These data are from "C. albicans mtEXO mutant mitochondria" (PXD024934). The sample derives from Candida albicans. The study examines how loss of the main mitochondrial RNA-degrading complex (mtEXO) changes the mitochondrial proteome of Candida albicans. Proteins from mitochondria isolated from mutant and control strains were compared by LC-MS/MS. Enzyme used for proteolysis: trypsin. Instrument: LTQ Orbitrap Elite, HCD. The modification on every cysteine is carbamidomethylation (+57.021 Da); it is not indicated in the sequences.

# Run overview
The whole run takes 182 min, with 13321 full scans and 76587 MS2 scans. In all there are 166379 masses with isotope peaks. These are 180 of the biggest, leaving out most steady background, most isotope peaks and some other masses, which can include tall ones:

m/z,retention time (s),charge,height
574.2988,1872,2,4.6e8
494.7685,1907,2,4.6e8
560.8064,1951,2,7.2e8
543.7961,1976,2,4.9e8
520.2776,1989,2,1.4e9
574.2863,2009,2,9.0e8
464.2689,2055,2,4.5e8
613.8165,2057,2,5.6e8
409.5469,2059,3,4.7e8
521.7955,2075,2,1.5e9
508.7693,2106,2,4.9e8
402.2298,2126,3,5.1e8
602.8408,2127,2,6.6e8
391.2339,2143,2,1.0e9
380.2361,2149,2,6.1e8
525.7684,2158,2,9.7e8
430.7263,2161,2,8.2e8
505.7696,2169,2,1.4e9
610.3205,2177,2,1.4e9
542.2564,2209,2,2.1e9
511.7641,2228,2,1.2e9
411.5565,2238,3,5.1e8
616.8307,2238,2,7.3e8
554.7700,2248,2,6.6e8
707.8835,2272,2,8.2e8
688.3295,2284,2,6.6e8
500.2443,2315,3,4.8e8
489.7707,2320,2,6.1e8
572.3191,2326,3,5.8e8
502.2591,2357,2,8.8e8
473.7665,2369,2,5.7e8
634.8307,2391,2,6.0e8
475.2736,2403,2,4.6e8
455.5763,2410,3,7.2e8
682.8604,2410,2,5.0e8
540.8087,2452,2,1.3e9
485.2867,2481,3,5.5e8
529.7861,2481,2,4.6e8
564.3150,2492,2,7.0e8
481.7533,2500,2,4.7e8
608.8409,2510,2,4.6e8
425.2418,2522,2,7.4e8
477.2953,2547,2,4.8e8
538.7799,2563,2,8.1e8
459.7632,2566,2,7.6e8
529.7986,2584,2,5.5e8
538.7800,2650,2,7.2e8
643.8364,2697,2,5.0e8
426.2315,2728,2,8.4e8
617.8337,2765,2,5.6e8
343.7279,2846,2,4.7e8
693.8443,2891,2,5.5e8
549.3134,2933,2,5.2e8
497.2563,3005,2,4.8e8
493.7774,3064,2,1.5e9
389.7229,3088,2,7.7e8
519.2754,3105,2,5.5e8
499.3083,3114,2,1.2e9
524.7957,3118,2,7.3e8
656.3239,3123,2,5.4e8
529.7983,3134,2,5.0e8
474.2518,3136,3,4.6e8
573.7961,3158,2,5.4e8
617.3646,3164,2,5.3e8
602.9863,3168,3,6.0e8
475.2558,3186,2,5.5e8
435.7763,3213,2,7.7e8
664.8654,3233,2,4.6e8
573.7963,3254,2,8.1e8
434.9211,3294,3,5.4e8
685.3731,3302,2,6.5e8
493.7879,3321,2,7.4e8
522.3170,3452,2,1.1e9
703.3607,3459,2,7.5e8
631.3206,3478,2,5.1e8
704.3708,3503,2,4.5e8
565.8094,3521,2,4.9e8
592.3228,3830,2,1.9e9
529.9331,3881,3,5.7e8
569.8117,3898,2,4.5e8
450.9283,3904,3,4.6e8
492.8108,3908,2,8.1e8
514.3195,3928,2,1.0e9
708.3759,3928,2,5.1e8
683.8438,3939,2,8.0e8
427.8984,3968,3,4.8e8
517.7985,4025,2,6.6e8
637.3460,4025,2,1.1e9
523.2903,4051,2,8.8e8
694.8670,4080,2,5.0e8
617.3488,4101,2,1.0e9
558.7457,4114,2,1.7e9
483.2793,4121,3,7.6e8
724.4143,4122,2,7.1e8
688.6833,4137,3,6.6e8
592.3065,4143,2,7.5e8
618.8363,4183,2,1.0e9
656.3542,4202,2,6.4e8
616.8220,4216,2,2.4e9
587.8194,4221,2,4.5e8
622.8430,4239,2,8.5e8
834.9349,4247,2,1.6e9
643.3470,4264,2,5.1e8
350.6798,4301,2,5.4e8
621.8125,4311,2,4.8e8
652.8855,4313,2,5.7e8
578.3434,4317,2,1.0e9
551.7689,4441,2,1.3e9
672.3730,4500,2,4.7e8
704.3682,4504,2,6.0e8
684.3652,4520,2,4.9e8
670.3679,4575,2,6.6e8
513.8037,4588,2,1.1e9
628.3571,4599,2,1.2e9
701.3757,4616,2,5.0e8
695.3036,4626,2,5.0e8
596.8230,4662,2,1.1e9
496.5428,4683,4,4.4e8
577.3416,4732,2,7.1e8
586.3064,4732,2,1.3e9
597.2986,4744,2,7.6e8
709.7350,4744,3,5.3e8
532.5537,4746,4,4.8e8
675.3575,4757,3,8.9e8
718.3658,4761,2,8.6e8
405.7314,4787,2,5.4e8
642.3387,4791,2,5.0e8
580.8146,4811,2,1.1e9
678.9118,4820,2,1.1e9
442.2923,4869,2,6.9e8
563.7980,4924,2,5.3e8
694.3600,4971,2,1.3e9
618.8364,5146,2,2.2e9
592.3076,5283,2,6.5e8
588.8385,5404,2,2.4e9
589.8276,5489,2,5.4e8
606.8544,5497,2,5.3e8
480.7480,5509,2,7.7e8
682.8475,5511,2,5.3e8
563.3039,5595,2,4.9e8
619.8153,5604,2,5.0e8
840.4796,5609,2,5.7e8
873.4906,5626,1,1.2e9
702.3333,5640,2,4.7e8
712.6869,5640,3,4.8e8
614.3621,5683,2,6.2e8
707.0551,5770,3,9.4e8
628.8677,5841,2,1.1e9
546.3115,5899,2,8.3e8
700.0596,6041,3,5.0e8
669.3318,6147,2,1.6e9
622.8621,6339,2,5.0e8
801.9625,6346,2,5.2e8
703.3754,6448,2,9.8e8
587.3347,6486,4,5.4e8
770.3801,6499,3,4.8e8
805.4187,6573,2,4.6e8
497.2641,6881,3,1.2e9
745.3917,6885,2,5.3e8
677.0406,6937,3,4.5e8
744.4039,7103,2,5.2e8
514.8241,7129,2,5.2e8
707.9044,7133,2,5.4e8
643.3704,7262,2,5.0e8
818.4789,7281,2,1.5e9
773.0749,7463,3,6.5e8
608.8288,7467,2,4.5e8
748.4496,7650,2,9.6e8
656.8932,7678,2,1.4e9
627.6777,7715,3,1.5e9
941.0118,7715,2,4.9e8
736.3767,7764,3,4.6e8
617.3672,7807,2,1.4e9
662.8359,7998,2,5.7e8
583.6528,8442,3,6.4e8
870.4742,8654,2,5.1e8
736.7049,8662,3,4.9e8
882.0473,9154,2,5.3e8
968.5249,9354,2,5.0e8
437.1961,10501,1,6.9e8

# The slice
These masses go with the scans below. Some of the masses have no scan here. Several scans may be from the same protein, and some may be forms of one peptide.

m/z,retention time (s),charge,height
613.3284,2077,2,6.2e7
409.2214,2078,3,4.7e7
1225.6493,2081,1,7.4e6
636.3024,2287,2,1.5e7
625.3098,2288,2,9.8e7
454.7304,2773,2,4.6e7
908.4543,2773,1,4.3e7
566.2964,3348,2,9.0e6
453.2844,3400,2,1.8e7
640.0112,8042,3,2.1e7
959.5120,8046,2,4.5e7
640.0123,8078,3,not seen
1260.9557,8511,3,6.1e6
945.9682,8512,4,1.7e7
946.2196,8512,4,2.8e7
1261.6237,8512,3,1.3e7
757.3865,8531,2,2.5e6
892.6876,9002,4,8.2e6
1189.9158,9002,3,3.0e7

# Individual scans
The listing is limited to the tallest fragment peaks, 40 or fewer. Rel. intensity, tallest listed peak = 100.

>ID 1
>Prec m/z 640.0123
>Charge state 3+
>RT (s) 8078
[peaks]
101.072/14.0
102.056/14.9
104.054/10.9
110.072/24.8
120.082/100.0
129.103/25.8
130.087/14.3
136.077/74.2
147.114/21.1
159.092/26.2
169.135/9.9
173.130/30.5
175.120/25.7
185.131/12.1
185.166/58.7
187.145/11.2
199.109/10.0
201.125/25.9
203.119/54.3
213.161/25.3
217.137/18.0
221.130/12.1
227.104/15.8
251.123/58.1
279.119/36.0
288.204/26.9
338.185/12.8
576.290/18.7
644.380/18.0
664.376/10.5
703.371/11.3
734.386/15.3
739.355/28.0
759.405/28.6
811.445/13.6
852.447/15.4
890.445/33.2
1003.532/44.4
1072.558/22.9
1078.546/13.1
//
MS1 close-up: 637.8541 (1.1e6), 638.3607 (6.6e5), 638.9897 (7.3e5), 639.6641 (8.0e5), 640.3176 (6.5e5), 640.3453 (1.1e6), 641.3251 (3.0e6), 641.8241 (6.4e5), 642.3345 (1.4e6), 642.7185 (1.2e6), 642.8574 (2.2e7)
Fragment assignments:
mz,ion
175.120,y1+ +R
576.290,y4+ +SQW
739.355,y5+ +Y
852.447,y6+ +L
1078.546,y8+ +PE
213.161,b2+ +IV
185.166,a2+
101.072,imm. Q
102.056,imm. E
136.077,imm. Y
159.092,imm. W
Interpretation: IVATILNDPELYSQWR
Confidence: fairly confident
Competing matches: nothing close

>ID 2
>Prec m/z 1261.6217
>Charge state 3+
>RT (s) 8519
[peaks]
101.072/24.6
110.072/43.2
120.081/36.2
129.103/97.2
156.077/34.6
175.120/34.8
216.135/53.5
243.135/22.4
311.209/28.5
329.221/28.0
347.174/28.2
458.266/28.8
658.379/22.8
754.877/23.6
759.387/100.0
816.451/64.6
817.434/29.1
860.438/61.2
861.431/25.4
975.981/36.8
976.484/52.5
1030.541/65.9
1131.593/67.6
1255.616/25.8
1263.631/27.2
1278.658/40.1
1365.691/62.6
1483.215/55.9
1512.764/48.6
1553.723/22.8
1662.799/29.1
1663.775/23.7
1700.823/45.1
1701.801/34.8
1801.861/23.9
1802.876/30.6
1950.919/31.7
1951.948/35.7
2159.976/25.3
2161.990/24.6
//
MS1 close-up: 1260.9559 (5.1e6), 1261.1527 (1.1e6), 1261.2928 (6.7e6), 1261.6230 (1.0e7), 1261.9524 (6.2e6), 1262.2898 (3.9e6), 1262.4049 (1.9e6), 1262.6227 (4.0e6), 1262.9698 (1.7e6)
Fragment assignments:
mz,ion
175.120,y1+ +R
759.387,y6+
860.438,y7+ +T
1030.541,y9+ +GL
1131.593,y10+ +T
1278.658,y11+ +F
1365.691,y12+ +S
1512.764,y13+ +F
1700.823,y15+ +GM
1801.861,y16+ +T
1483.215,y26++
216.135,b2+ +SK
329.221,b3+ +L
458.266,b4+ +E
658.379,b6+ +SL
816.451,b8+ +GT
754.877,b14++
1553.723,y28-NH3++
311.209,b3-H2O+
243.135,LE internal
101.072,imm. Q
110.072,imm. H
120.081,imm. F
1802.876,y16+ isotope
Interpretation: SKLESLGTPGTWNHITEQTGMFSFTGLTPQMVER selected as M+2
Confidence: fairly confident
Competing matches: nothing close

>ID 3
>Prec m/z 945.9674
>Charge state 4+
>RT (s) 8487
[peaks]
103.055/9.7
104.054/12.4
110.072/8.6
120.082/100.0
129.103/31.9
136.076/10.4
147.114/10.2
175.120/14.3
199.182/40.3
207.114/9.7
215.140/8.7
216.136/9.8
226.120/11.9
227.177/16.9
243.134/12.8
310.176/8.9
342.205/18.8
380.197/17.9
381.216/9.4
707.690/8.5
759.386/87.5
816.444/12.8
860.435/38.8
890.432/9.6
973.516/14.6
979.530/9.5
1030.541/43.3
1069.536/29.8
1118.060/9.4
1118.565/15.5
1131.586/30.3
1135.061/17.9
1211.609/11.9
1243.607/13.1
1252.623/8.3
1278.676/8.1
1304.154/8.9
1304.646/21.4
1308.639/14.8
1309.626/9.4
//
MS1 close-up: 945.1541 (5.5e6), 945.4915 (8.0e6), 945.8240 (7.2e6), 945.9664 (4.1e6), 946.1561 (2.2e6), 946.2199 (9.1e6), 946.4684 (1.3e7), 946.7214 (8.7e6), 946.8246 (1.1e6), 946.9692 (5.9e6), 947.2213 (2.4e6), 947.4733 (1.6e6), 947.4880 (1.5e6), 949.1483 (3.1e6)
Fragment assignments:
mz,ion
175.120,y1+ +R
759.386,y6+
380.197,y6++
860.435,y7+ +T
973.516,y8+ +L
1030.541,y9+ +G
1131.586,y10+ +T
216.136,b2+ +SK
816.444,b8+
1069.536,b20++
1135.061,b21++ +M
1243.607,b23-NH3++
215.140,IT internal
226.120,PQ internal
243.134,LE internal
104.054,imm. M
110.072,imm. H
120.082,imm. F
Interpretation: SKLESLGTPGTWNHITEQTGMFSFTGLTPQMVER
Confidence: fairly confident
Competing matches: nothing close

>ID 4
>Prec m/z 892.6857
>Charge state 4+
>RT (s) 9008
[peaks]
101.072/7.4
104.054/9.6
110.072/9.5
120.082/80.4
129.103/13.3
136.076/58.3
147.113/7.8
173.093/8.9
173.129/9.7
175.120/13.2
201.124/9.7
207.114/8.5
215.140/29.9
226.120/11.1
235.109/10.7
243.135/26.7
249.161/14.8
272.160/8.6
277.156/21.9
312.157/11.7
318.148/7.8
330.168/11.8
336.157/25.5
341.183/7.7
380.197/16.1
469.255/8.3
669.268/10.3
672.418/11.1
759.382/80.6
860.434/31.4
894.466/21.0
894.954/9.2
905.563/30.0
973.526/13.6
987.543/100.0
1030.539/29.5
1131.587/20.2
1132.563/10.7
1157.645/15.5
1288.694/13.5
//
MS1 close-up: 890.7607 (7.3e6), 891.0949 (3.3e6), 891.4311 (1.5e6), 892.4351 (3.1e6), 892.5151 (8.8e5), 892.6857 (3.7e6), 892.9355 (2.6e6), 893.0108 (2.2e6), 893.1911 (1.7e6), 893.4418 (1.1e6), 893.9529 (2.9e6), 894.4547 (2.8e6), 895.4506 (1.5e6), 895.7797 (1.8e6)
Fragment assignments:
mz,ion
175.120,y1+ +R
759.382,y6+
380.197,y6++
860.434,y7+ +T
973.526,y8+ +L
1030.539,y9+ +G
1131.587,y10+ +T
243.135,b2+ +LE
330.168,b3+ +S
312.157,b3-H2O+
215.140,a2+
173.129,SL-CO internal
201.124,SL internal
207.114,FS-CO internal
226.120,PQ internal
235.109,FS internal
272.160,LGT internal
318.148,SFT-H2O internal
336.157,SFT internal
101.072,imm. Q
104.054,imm. M
110.072,imm. H
120.082,imm. F
Interpretation: LESLGTPGTWNHITEQTGMFSFTGLTPQMVER selected as M+2
Confidence: tentative
Competing matches: LESLGTPGTWN[Deamidated]HITEQTGMFSFTGLTPQMVER selected as M+1, tentative; LESLGTPGTWNHITEQ[Deamidated]TGMFSFTGLTPQMVER selected as M+1, doubtful
Either deamidation, or the instrument picked a heavier isotope.

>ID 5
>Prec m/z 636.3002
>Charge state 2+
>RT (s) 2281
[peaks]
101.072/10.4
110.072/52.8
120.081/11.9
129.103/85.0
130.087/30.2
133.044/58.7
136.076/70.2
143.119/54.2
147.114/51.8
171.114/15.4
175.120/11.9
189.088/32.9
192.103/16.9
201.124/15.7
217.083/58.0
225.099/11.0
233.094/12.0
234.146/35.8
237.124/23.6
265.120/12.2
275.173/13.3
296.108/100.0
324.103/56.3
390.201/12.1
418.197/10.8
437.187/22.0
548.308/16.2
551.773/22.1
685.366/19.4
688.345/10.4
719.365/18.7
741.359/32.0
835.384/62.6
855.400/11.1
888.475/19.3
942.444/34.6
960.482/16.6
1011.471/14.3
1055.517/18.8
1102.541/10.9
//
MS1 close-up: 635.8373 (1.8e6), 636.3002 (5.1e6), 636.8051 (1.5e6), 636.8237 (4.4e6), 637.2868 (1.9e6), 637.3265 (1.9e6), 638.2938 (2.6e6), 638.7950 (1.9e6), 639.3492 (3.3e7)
Fragment assignments: none
Interpretation: unassigned

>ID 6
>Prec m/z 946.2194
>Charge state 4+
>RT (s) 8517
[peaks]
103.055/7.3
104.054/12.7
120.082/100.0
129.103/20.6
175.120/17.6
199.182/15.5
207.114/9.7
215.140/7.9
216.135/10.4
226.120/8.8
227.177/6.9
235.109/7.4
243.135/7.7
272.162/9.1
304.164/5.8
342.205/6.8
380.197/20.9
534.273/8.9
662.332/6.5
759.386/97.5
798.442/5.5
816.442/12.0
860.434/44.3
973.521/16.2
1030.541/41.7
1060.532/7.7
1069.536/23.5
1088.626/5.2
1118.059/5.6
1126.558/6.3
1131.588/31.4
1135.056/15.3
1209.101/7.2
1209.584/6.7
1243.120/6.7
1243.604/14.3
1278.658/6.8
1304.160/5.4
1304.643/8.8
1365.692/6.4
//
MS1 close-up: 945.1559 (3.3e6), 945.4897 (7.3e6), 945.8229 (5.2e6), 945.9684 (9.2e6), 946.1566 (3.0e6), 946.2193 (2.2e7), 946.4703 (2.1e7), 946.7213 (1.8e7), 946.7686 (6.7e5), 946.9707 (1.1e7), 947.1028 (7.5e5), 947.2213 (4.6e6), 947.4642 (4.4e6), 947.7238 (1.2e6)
Fragment assignments:
mz,ion
175.120,y1+ +R
304.164,y2+ +E
534.273,y4+ +MV
662.332,y5+ +Q
759.386,y6+ +P
380.197,y6++
860.434,y7+ +T
973.521,y8+ +L
1030.541,y9+ +G
1131.588,y10+ +T
1278.658,y11+ +F
1365.692,y12+ +S
216.135,b2+ +SK
1069.536,b20++
1135.056,b21++ +M
798.442,b8-H2O+
1060.532,b20-H2O++
1243.604,b23-NH3++
207.114,FS-CO internal
215.140,IT internal
226.120,PQ internal
235.109,FS internal
243.135,LE internal
272.162,LGT internal
104.054,imm. M
120.082,imm. F
Interpretation: SKLESLGTPGTWNHITEQTGMFSFTGLTPQMVER selected as M+1
Confidence: fairly confident
Competing matches: nothing close

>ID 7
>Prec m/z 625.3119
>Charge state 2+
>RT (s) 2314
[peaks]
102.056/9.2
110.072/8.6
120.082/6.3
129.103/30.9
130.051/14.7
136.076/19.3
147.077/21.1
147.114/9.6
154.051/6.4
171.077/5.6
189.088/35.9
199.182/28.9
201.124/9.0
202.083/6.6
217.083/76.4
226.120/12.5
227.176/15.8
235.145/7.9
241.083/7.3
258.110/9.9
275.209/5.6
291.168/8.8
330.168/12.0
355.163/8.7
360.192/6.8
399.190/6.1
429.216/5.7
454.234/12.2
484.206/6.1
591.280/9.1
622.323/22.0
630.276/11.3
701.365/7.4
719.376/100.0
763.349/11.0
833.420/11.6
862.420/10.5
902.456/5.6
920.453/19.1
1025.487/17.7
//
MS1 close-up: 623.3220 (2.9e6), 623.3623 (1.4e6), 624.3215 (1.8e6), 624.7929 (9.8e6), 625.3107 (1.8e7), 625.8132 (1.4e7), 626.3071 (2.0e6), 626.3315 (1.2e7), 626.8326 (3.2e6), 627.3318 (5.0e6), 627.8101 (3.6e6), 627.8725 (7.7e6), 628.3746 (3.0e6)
Fragment assignments:
mz,ion
147.114,y1+ +K
291.168,y3+ +GS
454.234,y4+ +Y
622.323,y6+ +PA
719.376,y7+ +P
360.192,y7++
833.420,y8+ +N
920.453,y9+ +S
217.083,b2+ +SE
330.168,b3+ +L
129.103,y1-H2O+
701.365,y7-H2O+
399.190,b4-H2O+
189.088,a2+
201.124,LS internal
202.083,SN internal
429.216,PPAY internal
102.056,imm. E
136.076,imm. Y
Interpretation: SELSNPPAYGSK
Confidence: confident
Competing matches: nothing close

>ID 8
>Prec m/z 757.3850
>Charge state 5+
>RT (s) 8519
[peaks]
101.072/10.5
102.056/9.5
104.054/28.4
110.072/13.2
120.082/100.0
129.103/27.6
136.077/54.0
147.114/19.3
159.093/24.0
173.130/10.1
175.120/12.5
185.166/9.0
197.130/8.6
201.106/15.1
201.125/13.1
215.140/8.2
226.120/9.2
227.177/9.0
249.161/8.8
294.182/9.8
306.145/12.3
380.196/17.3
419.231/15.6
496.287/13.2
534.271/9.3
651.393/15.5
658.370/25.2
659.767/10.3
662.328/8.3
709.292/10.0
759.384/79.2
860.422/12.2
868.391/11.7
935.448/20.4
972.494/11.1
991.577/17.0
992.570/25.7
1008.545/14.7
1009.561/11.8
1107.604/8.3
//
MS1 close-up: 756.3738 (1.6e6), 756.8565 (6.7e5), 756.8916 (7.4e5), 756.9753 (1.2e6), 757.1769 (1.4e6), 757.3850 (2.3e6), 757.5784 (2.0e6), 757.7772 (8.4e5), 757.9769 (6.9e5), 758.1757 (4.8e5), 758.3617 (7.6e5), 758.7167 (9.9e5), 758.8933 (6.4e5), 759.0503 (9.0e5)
Fragment assignments:
mz,ion
175.120,y1+ +R
534.271,y4+ +MVE
662.328,y5+ +Q
759.384,y6+ +P
380.196,y6++
860.422,y7+ +T
658.370,b6+
173.130,SL-CO internal
197.130,IT-H2O internal
201.125,SL internal
215.140,IT internal
226.120,PQ internal
306.145,FTG internal
419.231,FTGL internal
101.072,imm. Q
102.056,imm. E
104.054,imm. M
110.072,imm. H
120.082,imm. F
159.093,imm. W
Interpretation: SKLESLGTPGTWNHITEQTGMFSFTGLTPQMVER selected as M+2
Confidence: tentative
Competing matches: nothing close

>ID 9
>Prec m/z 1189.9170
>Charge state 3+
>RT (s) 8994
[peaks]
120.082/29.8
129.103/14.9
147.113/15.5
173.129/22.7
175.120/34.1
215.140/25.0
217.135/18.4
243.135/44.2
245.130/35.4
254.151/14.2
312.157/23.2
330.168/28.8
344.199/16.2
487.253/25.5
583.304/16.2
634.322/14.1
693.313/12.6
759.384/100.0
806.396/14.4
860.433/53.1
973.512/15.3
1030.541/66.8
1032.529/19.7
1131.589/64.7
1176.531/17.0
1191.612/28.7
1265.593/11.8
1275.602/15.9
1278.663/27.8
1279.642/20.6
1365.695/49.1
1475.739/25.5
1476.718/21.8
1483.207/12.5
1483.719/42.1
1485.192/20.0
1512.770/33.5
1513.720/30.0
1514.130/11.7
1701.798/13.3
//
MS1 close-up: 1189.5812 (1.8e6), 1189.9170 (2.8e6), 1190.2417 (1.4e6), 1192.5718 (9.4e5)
Fragment assignments:
mz,ion
175.120,y1+ +R
759.384,y6+
860.433,y7+ +T
973.512,y8+ +L
1030.541,y9+ +G
1131.589,y10+ +T
1278.663,y11+ +F
1365.695,y12+ +S
1512.770,y13+ +F
1483.207,y26++
243.135,b2+ +LE
330.168,b3+ +S
312.157,b3-H2O+
215.140,a2+
693.313,PGTWNH internal
120.082,imm. F
1483.719,y26++ isotope
Interpretation: LESLGTPGTWNHITEQTGMFSFTGLTPQMVER selected as M+2
Confidence: fairly confident
Competing matches: nothing close

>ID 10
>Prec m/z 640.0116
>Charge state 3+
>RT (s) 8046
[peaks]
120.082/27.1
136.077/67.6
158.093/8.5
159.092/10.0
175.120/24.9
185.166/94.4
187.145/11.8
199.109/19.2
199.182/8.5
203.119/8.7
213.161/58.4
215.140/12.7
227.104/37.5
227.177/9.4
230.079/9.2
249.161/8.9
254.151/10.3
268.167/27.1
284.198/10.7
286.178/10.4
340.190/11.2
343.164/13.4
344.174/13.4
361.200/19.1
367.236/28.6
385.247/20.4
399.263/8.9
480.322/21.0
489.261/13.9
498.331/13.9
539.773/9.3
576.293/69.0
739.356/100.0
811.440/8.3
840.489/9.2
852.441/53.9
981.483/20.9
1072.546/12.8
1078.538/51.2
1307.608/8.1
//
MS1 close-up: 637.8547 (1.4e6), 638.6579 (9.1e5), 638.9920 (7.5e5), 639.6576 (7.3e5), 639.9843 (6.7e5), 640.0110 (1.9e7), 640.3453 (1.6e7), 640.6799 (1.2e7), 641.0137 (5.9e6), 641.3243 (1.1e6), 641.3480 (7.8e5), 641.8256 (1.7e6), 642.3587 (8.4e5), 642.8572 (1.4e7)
The same precursor as scan 1. Shared peaks include scan 1's b2+, y1+, y4+, y5+, y6+ and y8+.
Fragment assignments:
mz,ion
175.120,y1+ +R
361.200,y2+ +W
489.261,y3+ +Q
576.293,y4+ +S
739.356,y5+ +Y
852.441,y6+ +L
981.483,y7+ +E
1078.538,y8+ +P
539.773,y8++
1307.608,y10+ +ND
213.161,b2+ +IV
284.198,b3+ +A
385.247,b4+ +T
498.331,b5+ +I
840.489,b8+ +LND
158.093,y1-NH3+
344.174,y2-NH3+
367.236,b4-H2O+
480.322,b5-H2O+
185.166,a2+
187.145,TI-CO internal
199.109,PE-CO internal
199.182,IL-CO internal
215.140,TI internal
227.104,PE internal
227.177,IL internal
230.079,ND internal
268.167,ATI-H2O internal
286.178,ATI internal
340.190,PEL internal
343.164,LND internal
399.263,ATIL internal
136.077,imm. Y
159.092,imm. W
Interpretation: IVATILNDPELYSQWR
Confidence: confident
Competing matches: nothing close

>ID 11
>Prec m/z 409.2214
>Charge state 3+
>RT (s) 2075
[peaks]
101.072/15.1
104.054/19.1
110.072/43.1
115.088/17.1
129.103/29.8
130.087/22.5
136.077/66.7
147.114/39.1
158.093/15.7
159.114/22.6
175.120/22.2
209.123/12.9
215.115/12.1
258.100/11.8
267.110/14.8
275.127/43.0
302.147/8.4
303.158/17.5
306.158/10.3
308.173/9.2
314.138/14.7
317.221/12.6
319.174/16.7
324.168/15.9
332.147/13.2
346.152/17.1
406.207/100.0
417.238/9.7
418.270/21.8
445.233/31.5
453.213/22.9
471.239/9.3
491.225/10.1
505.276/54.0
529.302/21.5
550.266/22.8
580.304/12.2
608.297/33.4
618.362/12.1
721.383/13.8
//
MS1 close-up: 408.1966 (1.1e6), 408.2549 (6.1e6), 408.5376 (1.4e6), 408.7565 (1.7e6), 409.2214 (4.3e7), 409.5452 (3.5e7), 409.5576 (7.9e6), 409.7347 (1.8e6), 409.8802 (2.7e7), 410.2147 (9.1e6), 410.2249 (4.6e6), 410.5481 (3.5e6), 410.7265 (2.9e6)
Fragment assignments:
mz,ion
175.120,y1+ +R
319.174,y3+ +SG
406.207,y4+ +S
505.276,y5+ +V
618.362,y6+ +L
275.127,b2+ +HH
332.147,b3+ +G
445.233,b4+ +I
608.297,b5+ +Y
721.383,b6+ +L
158.093,y1-NH3+
215.115,y2-NH3+
302.147,y3-NH3+
314.138,b3-H2O+
417.238,a4+
580.304,a5+
308.173,HGI internal
471.239,HGIY internal
110.072,imm. H
136.077,imm. Y
Interpretation: HHGIYLVSSGR
Confidence: confident
Competing matches: nothing close
Further peaks fit a co-eluting peptide: SVHEPMQTGLK (3+), giving y1+ 147.114, y3+ 317.221, b3+ 324.168, y4+ 418.270, b4+ 453.213, b5+ 550.266

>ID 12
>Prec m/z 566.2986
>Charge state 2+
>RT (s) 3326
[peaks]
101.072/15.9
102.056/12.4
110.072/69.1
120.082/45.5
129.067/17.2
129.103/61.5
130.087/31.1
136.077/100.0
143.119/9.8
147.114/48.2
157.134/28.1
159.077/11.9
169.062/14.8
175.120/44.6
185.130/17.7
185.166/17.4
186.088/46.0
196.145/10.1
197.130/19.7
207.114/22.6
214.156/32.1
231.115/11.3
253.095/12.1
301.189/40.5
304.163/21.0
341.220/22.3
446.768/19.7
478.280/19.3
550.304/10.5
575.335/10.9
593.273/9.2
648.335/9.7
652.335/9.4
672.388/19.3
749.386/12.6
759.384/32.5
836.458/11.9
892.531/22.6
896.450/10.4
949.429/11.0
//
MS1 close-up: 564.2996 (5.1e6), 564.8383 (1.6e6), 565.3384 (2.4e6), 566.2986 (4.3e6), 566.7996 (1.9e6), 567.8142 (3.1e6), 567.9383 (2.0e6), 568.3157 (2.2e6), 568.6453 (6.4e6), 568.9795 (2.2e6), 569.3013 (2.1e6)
Fragment assignments:
mz,ion
175.120,y1+ +R
304.163,y2+ +E
759.384,y6+
159.077,b2+ +TG
101.072,imm. Q
102.056,imm. E
Interpretation: TGLTPQMVER
Confidence: leaning
Competing matches: nothing close

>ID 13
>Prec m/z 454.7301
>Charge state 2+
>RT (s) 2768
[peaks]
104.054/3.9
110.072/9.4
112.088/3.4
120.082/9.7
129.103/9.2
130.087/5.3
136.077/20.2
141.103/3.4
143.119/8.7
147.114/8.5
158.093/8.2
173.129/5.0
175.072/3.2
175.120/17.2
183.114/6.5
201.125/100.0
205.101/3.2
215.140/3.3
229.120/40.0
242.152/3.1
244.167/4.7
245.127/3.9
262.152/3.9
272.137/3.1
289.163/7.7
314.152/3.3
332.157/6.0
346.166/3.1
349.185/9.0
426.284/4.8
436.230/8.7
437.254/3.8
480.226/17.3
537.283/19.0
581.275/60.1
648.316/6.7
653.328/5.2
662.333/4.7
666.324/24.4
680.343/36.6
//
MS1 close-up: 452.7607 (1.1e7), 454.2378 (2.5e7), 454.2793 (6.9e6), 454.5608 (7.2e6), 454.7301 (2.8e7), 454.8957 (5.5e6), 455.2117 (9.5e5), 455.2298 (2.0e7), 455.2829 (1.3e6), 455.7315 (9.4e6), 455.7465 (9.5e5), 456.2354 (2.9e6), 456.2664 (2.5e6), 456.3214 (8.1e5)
Fragment assignments:
mz,ion
175.120,y1+ +R
262.152,y2+ +S
349.185,y3+ +S
480.226,y4+ +M
581.275,y5+ +T
680.343,y6+ +V
229.120,b2+ +DL
158.093,y1-NH3+
245.127,y2-NH3+
332.157,y3-NH3+
662.333,y6-H2O+
201.125,a2+
175.072,SS internal
104.054,imm. M
112.088,imm. R-NH3
Interpretation: DLVTMSSR
Confidence: confident
Competing matches: nothing close

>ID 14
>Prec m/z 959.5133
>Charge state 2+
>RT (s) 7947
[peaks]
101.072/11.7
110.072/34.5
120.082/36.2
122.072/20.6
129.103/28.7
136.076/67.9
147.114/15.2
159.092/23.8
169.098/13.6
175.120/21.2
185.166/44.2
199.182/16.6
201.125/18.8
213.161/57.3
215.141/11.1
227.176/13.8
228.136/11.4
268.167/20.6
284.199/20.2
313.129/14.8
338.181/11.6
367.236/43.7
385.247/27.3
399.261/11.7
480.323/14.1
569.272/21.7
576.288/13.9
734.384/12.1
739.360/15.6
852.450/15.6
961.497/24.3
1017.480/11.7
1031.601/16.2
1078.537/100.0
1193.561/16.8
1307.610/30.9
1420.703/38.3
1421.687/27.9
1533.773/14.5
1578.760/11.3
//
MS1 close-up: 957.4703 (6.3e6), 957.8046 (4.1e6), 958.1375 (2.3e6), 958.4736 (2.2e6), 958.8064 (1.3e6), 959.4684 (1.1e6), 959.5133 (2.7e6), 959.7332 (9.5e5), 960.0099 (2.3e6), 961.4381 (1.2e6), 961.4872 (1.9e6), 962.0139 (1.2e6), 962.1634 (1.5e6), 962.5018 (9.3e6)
Same neutral mass as scan 10, at another charge, but 2 min earlier. Shared peaks include scan 10's b3+, b4+, y1+, y4+, y5+, y6+, y8+ and y10+.
Fragment assignments:
mz,ion
175.120,y1+ +R
576.288,y4+ +SQW
739.360,y5+ +Y
852.450,y6+ +L
1078.537,y8+ +PE
1193.561,y9+ +D
1307.610,y10+ +N
1420.703,y11+ +L
1533.773,y12+ +I
213.161,b2+ +IV
284.199,b3+ +A
385.247,b4+ +T
367.236,b4-H2O+
480.323,b5-H2O+
185.166,a2+
199.182,IL-CO internal
215.141,TI internal
227.176,IL internal
228.136,LN internal
399.261,ATIL internal
101.072,imm. Q
136.076,imm. Y
159.092,imm. W
Interpretation: IVATILNDPELYSQWR
Confidence: confident
Competing matches: nothing close

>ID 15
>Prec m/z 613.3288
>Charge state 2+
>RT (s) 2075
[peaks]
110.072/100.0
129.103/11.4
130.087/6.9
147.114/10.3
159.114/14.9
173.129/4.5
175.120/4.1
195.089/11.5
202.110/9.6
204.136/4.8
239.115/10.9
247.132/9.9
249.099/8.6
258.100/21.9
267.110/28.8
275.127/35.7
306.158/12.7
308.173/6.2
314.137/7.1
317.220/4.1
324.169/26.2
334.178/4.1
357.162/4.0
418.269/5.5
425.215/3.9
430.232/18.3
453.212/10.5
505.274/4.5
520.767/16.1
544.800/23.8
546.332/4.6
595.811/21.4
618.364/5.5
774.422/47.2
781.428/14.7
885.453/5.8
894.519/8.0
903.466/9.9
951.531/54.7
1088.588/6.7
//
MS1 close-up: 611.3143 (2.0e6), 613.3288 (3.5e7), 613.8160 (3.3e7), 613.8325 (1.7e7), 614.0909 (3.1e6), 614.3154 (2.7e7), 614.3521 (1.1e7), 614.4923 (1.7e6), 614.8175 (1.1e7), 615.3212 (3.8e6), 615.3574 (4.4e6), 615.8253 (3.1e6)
The same neutral mass as scan 11, at another charge and at about the same time. Recurring here: scan 11's b2+, y1+, y5+ and y6+.
Fragment assignments:
mz,ion
175.120,y1+ +R
505.274,y5+
618.364,y6+ +L
781.428,y7+ +Y
894.519,y8+ +I
951.531,y9+ +G
1088.588,y10+ +H
544.800,y10++
275.127,b2+ +HH
314.137,b3-H2O+
247.132,a2+
195.089,HG internal
308.173,HGI internal
334.178,GIY internal
110.072,imm. H
Interpretation: HHGIYLVSSGR
Confidence: confident
Competing matches: nothing close
Further peaks fit a co-eluting peptide: SVHEPMQTGLK (2+), giving y1+ 147.114, y3+ 317.220, b3+ 324.169, y4+ 418.269, b4+ 453.212, y5+ 546.332, y7+ 774.422, y8+ 903.466

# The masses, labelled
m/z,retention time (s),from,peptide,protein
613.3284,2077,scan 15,HHGIYLVSSGR,AAT21
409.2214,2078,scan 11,HHGIYLVSSGR,AAT21
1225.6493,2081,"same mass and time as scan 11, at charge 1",HHGIYLVSSGR,AAT21
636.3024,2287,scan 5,unknown,-
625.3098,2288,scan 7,SELSNPPAYGSK,AAT21
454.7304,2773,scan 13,DLVTMSSR,AAT21
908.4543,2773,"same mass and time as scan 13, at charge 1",DLVTMSSR,AAT21
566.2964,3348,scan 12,TGLTPQMVER (uncertain),"AAT21, if the peptide is right"
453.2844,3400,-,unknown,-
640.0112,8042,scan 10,IVATILNDPELYSQWR,AAT21
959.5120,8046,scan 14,IVATILNDPELYSQWR,AAT21
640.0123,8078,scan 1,IVATILNDPELYSQWR,AAT21
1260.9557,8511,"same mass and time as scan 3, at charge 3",SKLESLGTPGTWNHITEQTGMFSFTGLTPQMVER,AAT21
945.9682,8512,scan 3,SKLESLGTPGTWNHITEQTGMFSFTGLTPQMVER,AAT21
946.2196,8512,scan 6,SKLESLGTPGTWNHITEQTGMFSFTGLTPQMVER selected as M+1,AAT21
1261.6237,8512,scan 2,SKLESLGTPGTWNHITEQTGMFSFTGLTPQMVER selected as M+2,AAT21
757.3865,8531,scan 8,SKLESLGTPGTWNHITEQTGMFSFTGLTPQMVER selected as M+2 (uncertain),"AAT21, if the peptide is right"
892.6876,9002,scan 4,LESLGTPGTWNHITEQTGMFSFTGLTPQMVER selected as M+2 (uncertain),AAT21
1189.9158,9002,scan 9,LESLGTPGTWNHITEQTGMFSFTGLTPQMVER selected as M+2,AAT21

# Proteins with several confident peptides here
- Scans 1, 2, 3, 4, 6, 7, 9, 10, 11, 13, 14 and 15: 6 peptides of Aspartate aminotransferase (AAT21, Q59N40). These scans cover residues 293-320, 322-329, 339-372 and 376-386 of its 416 residues. Scans 8 and 12 may belong here too.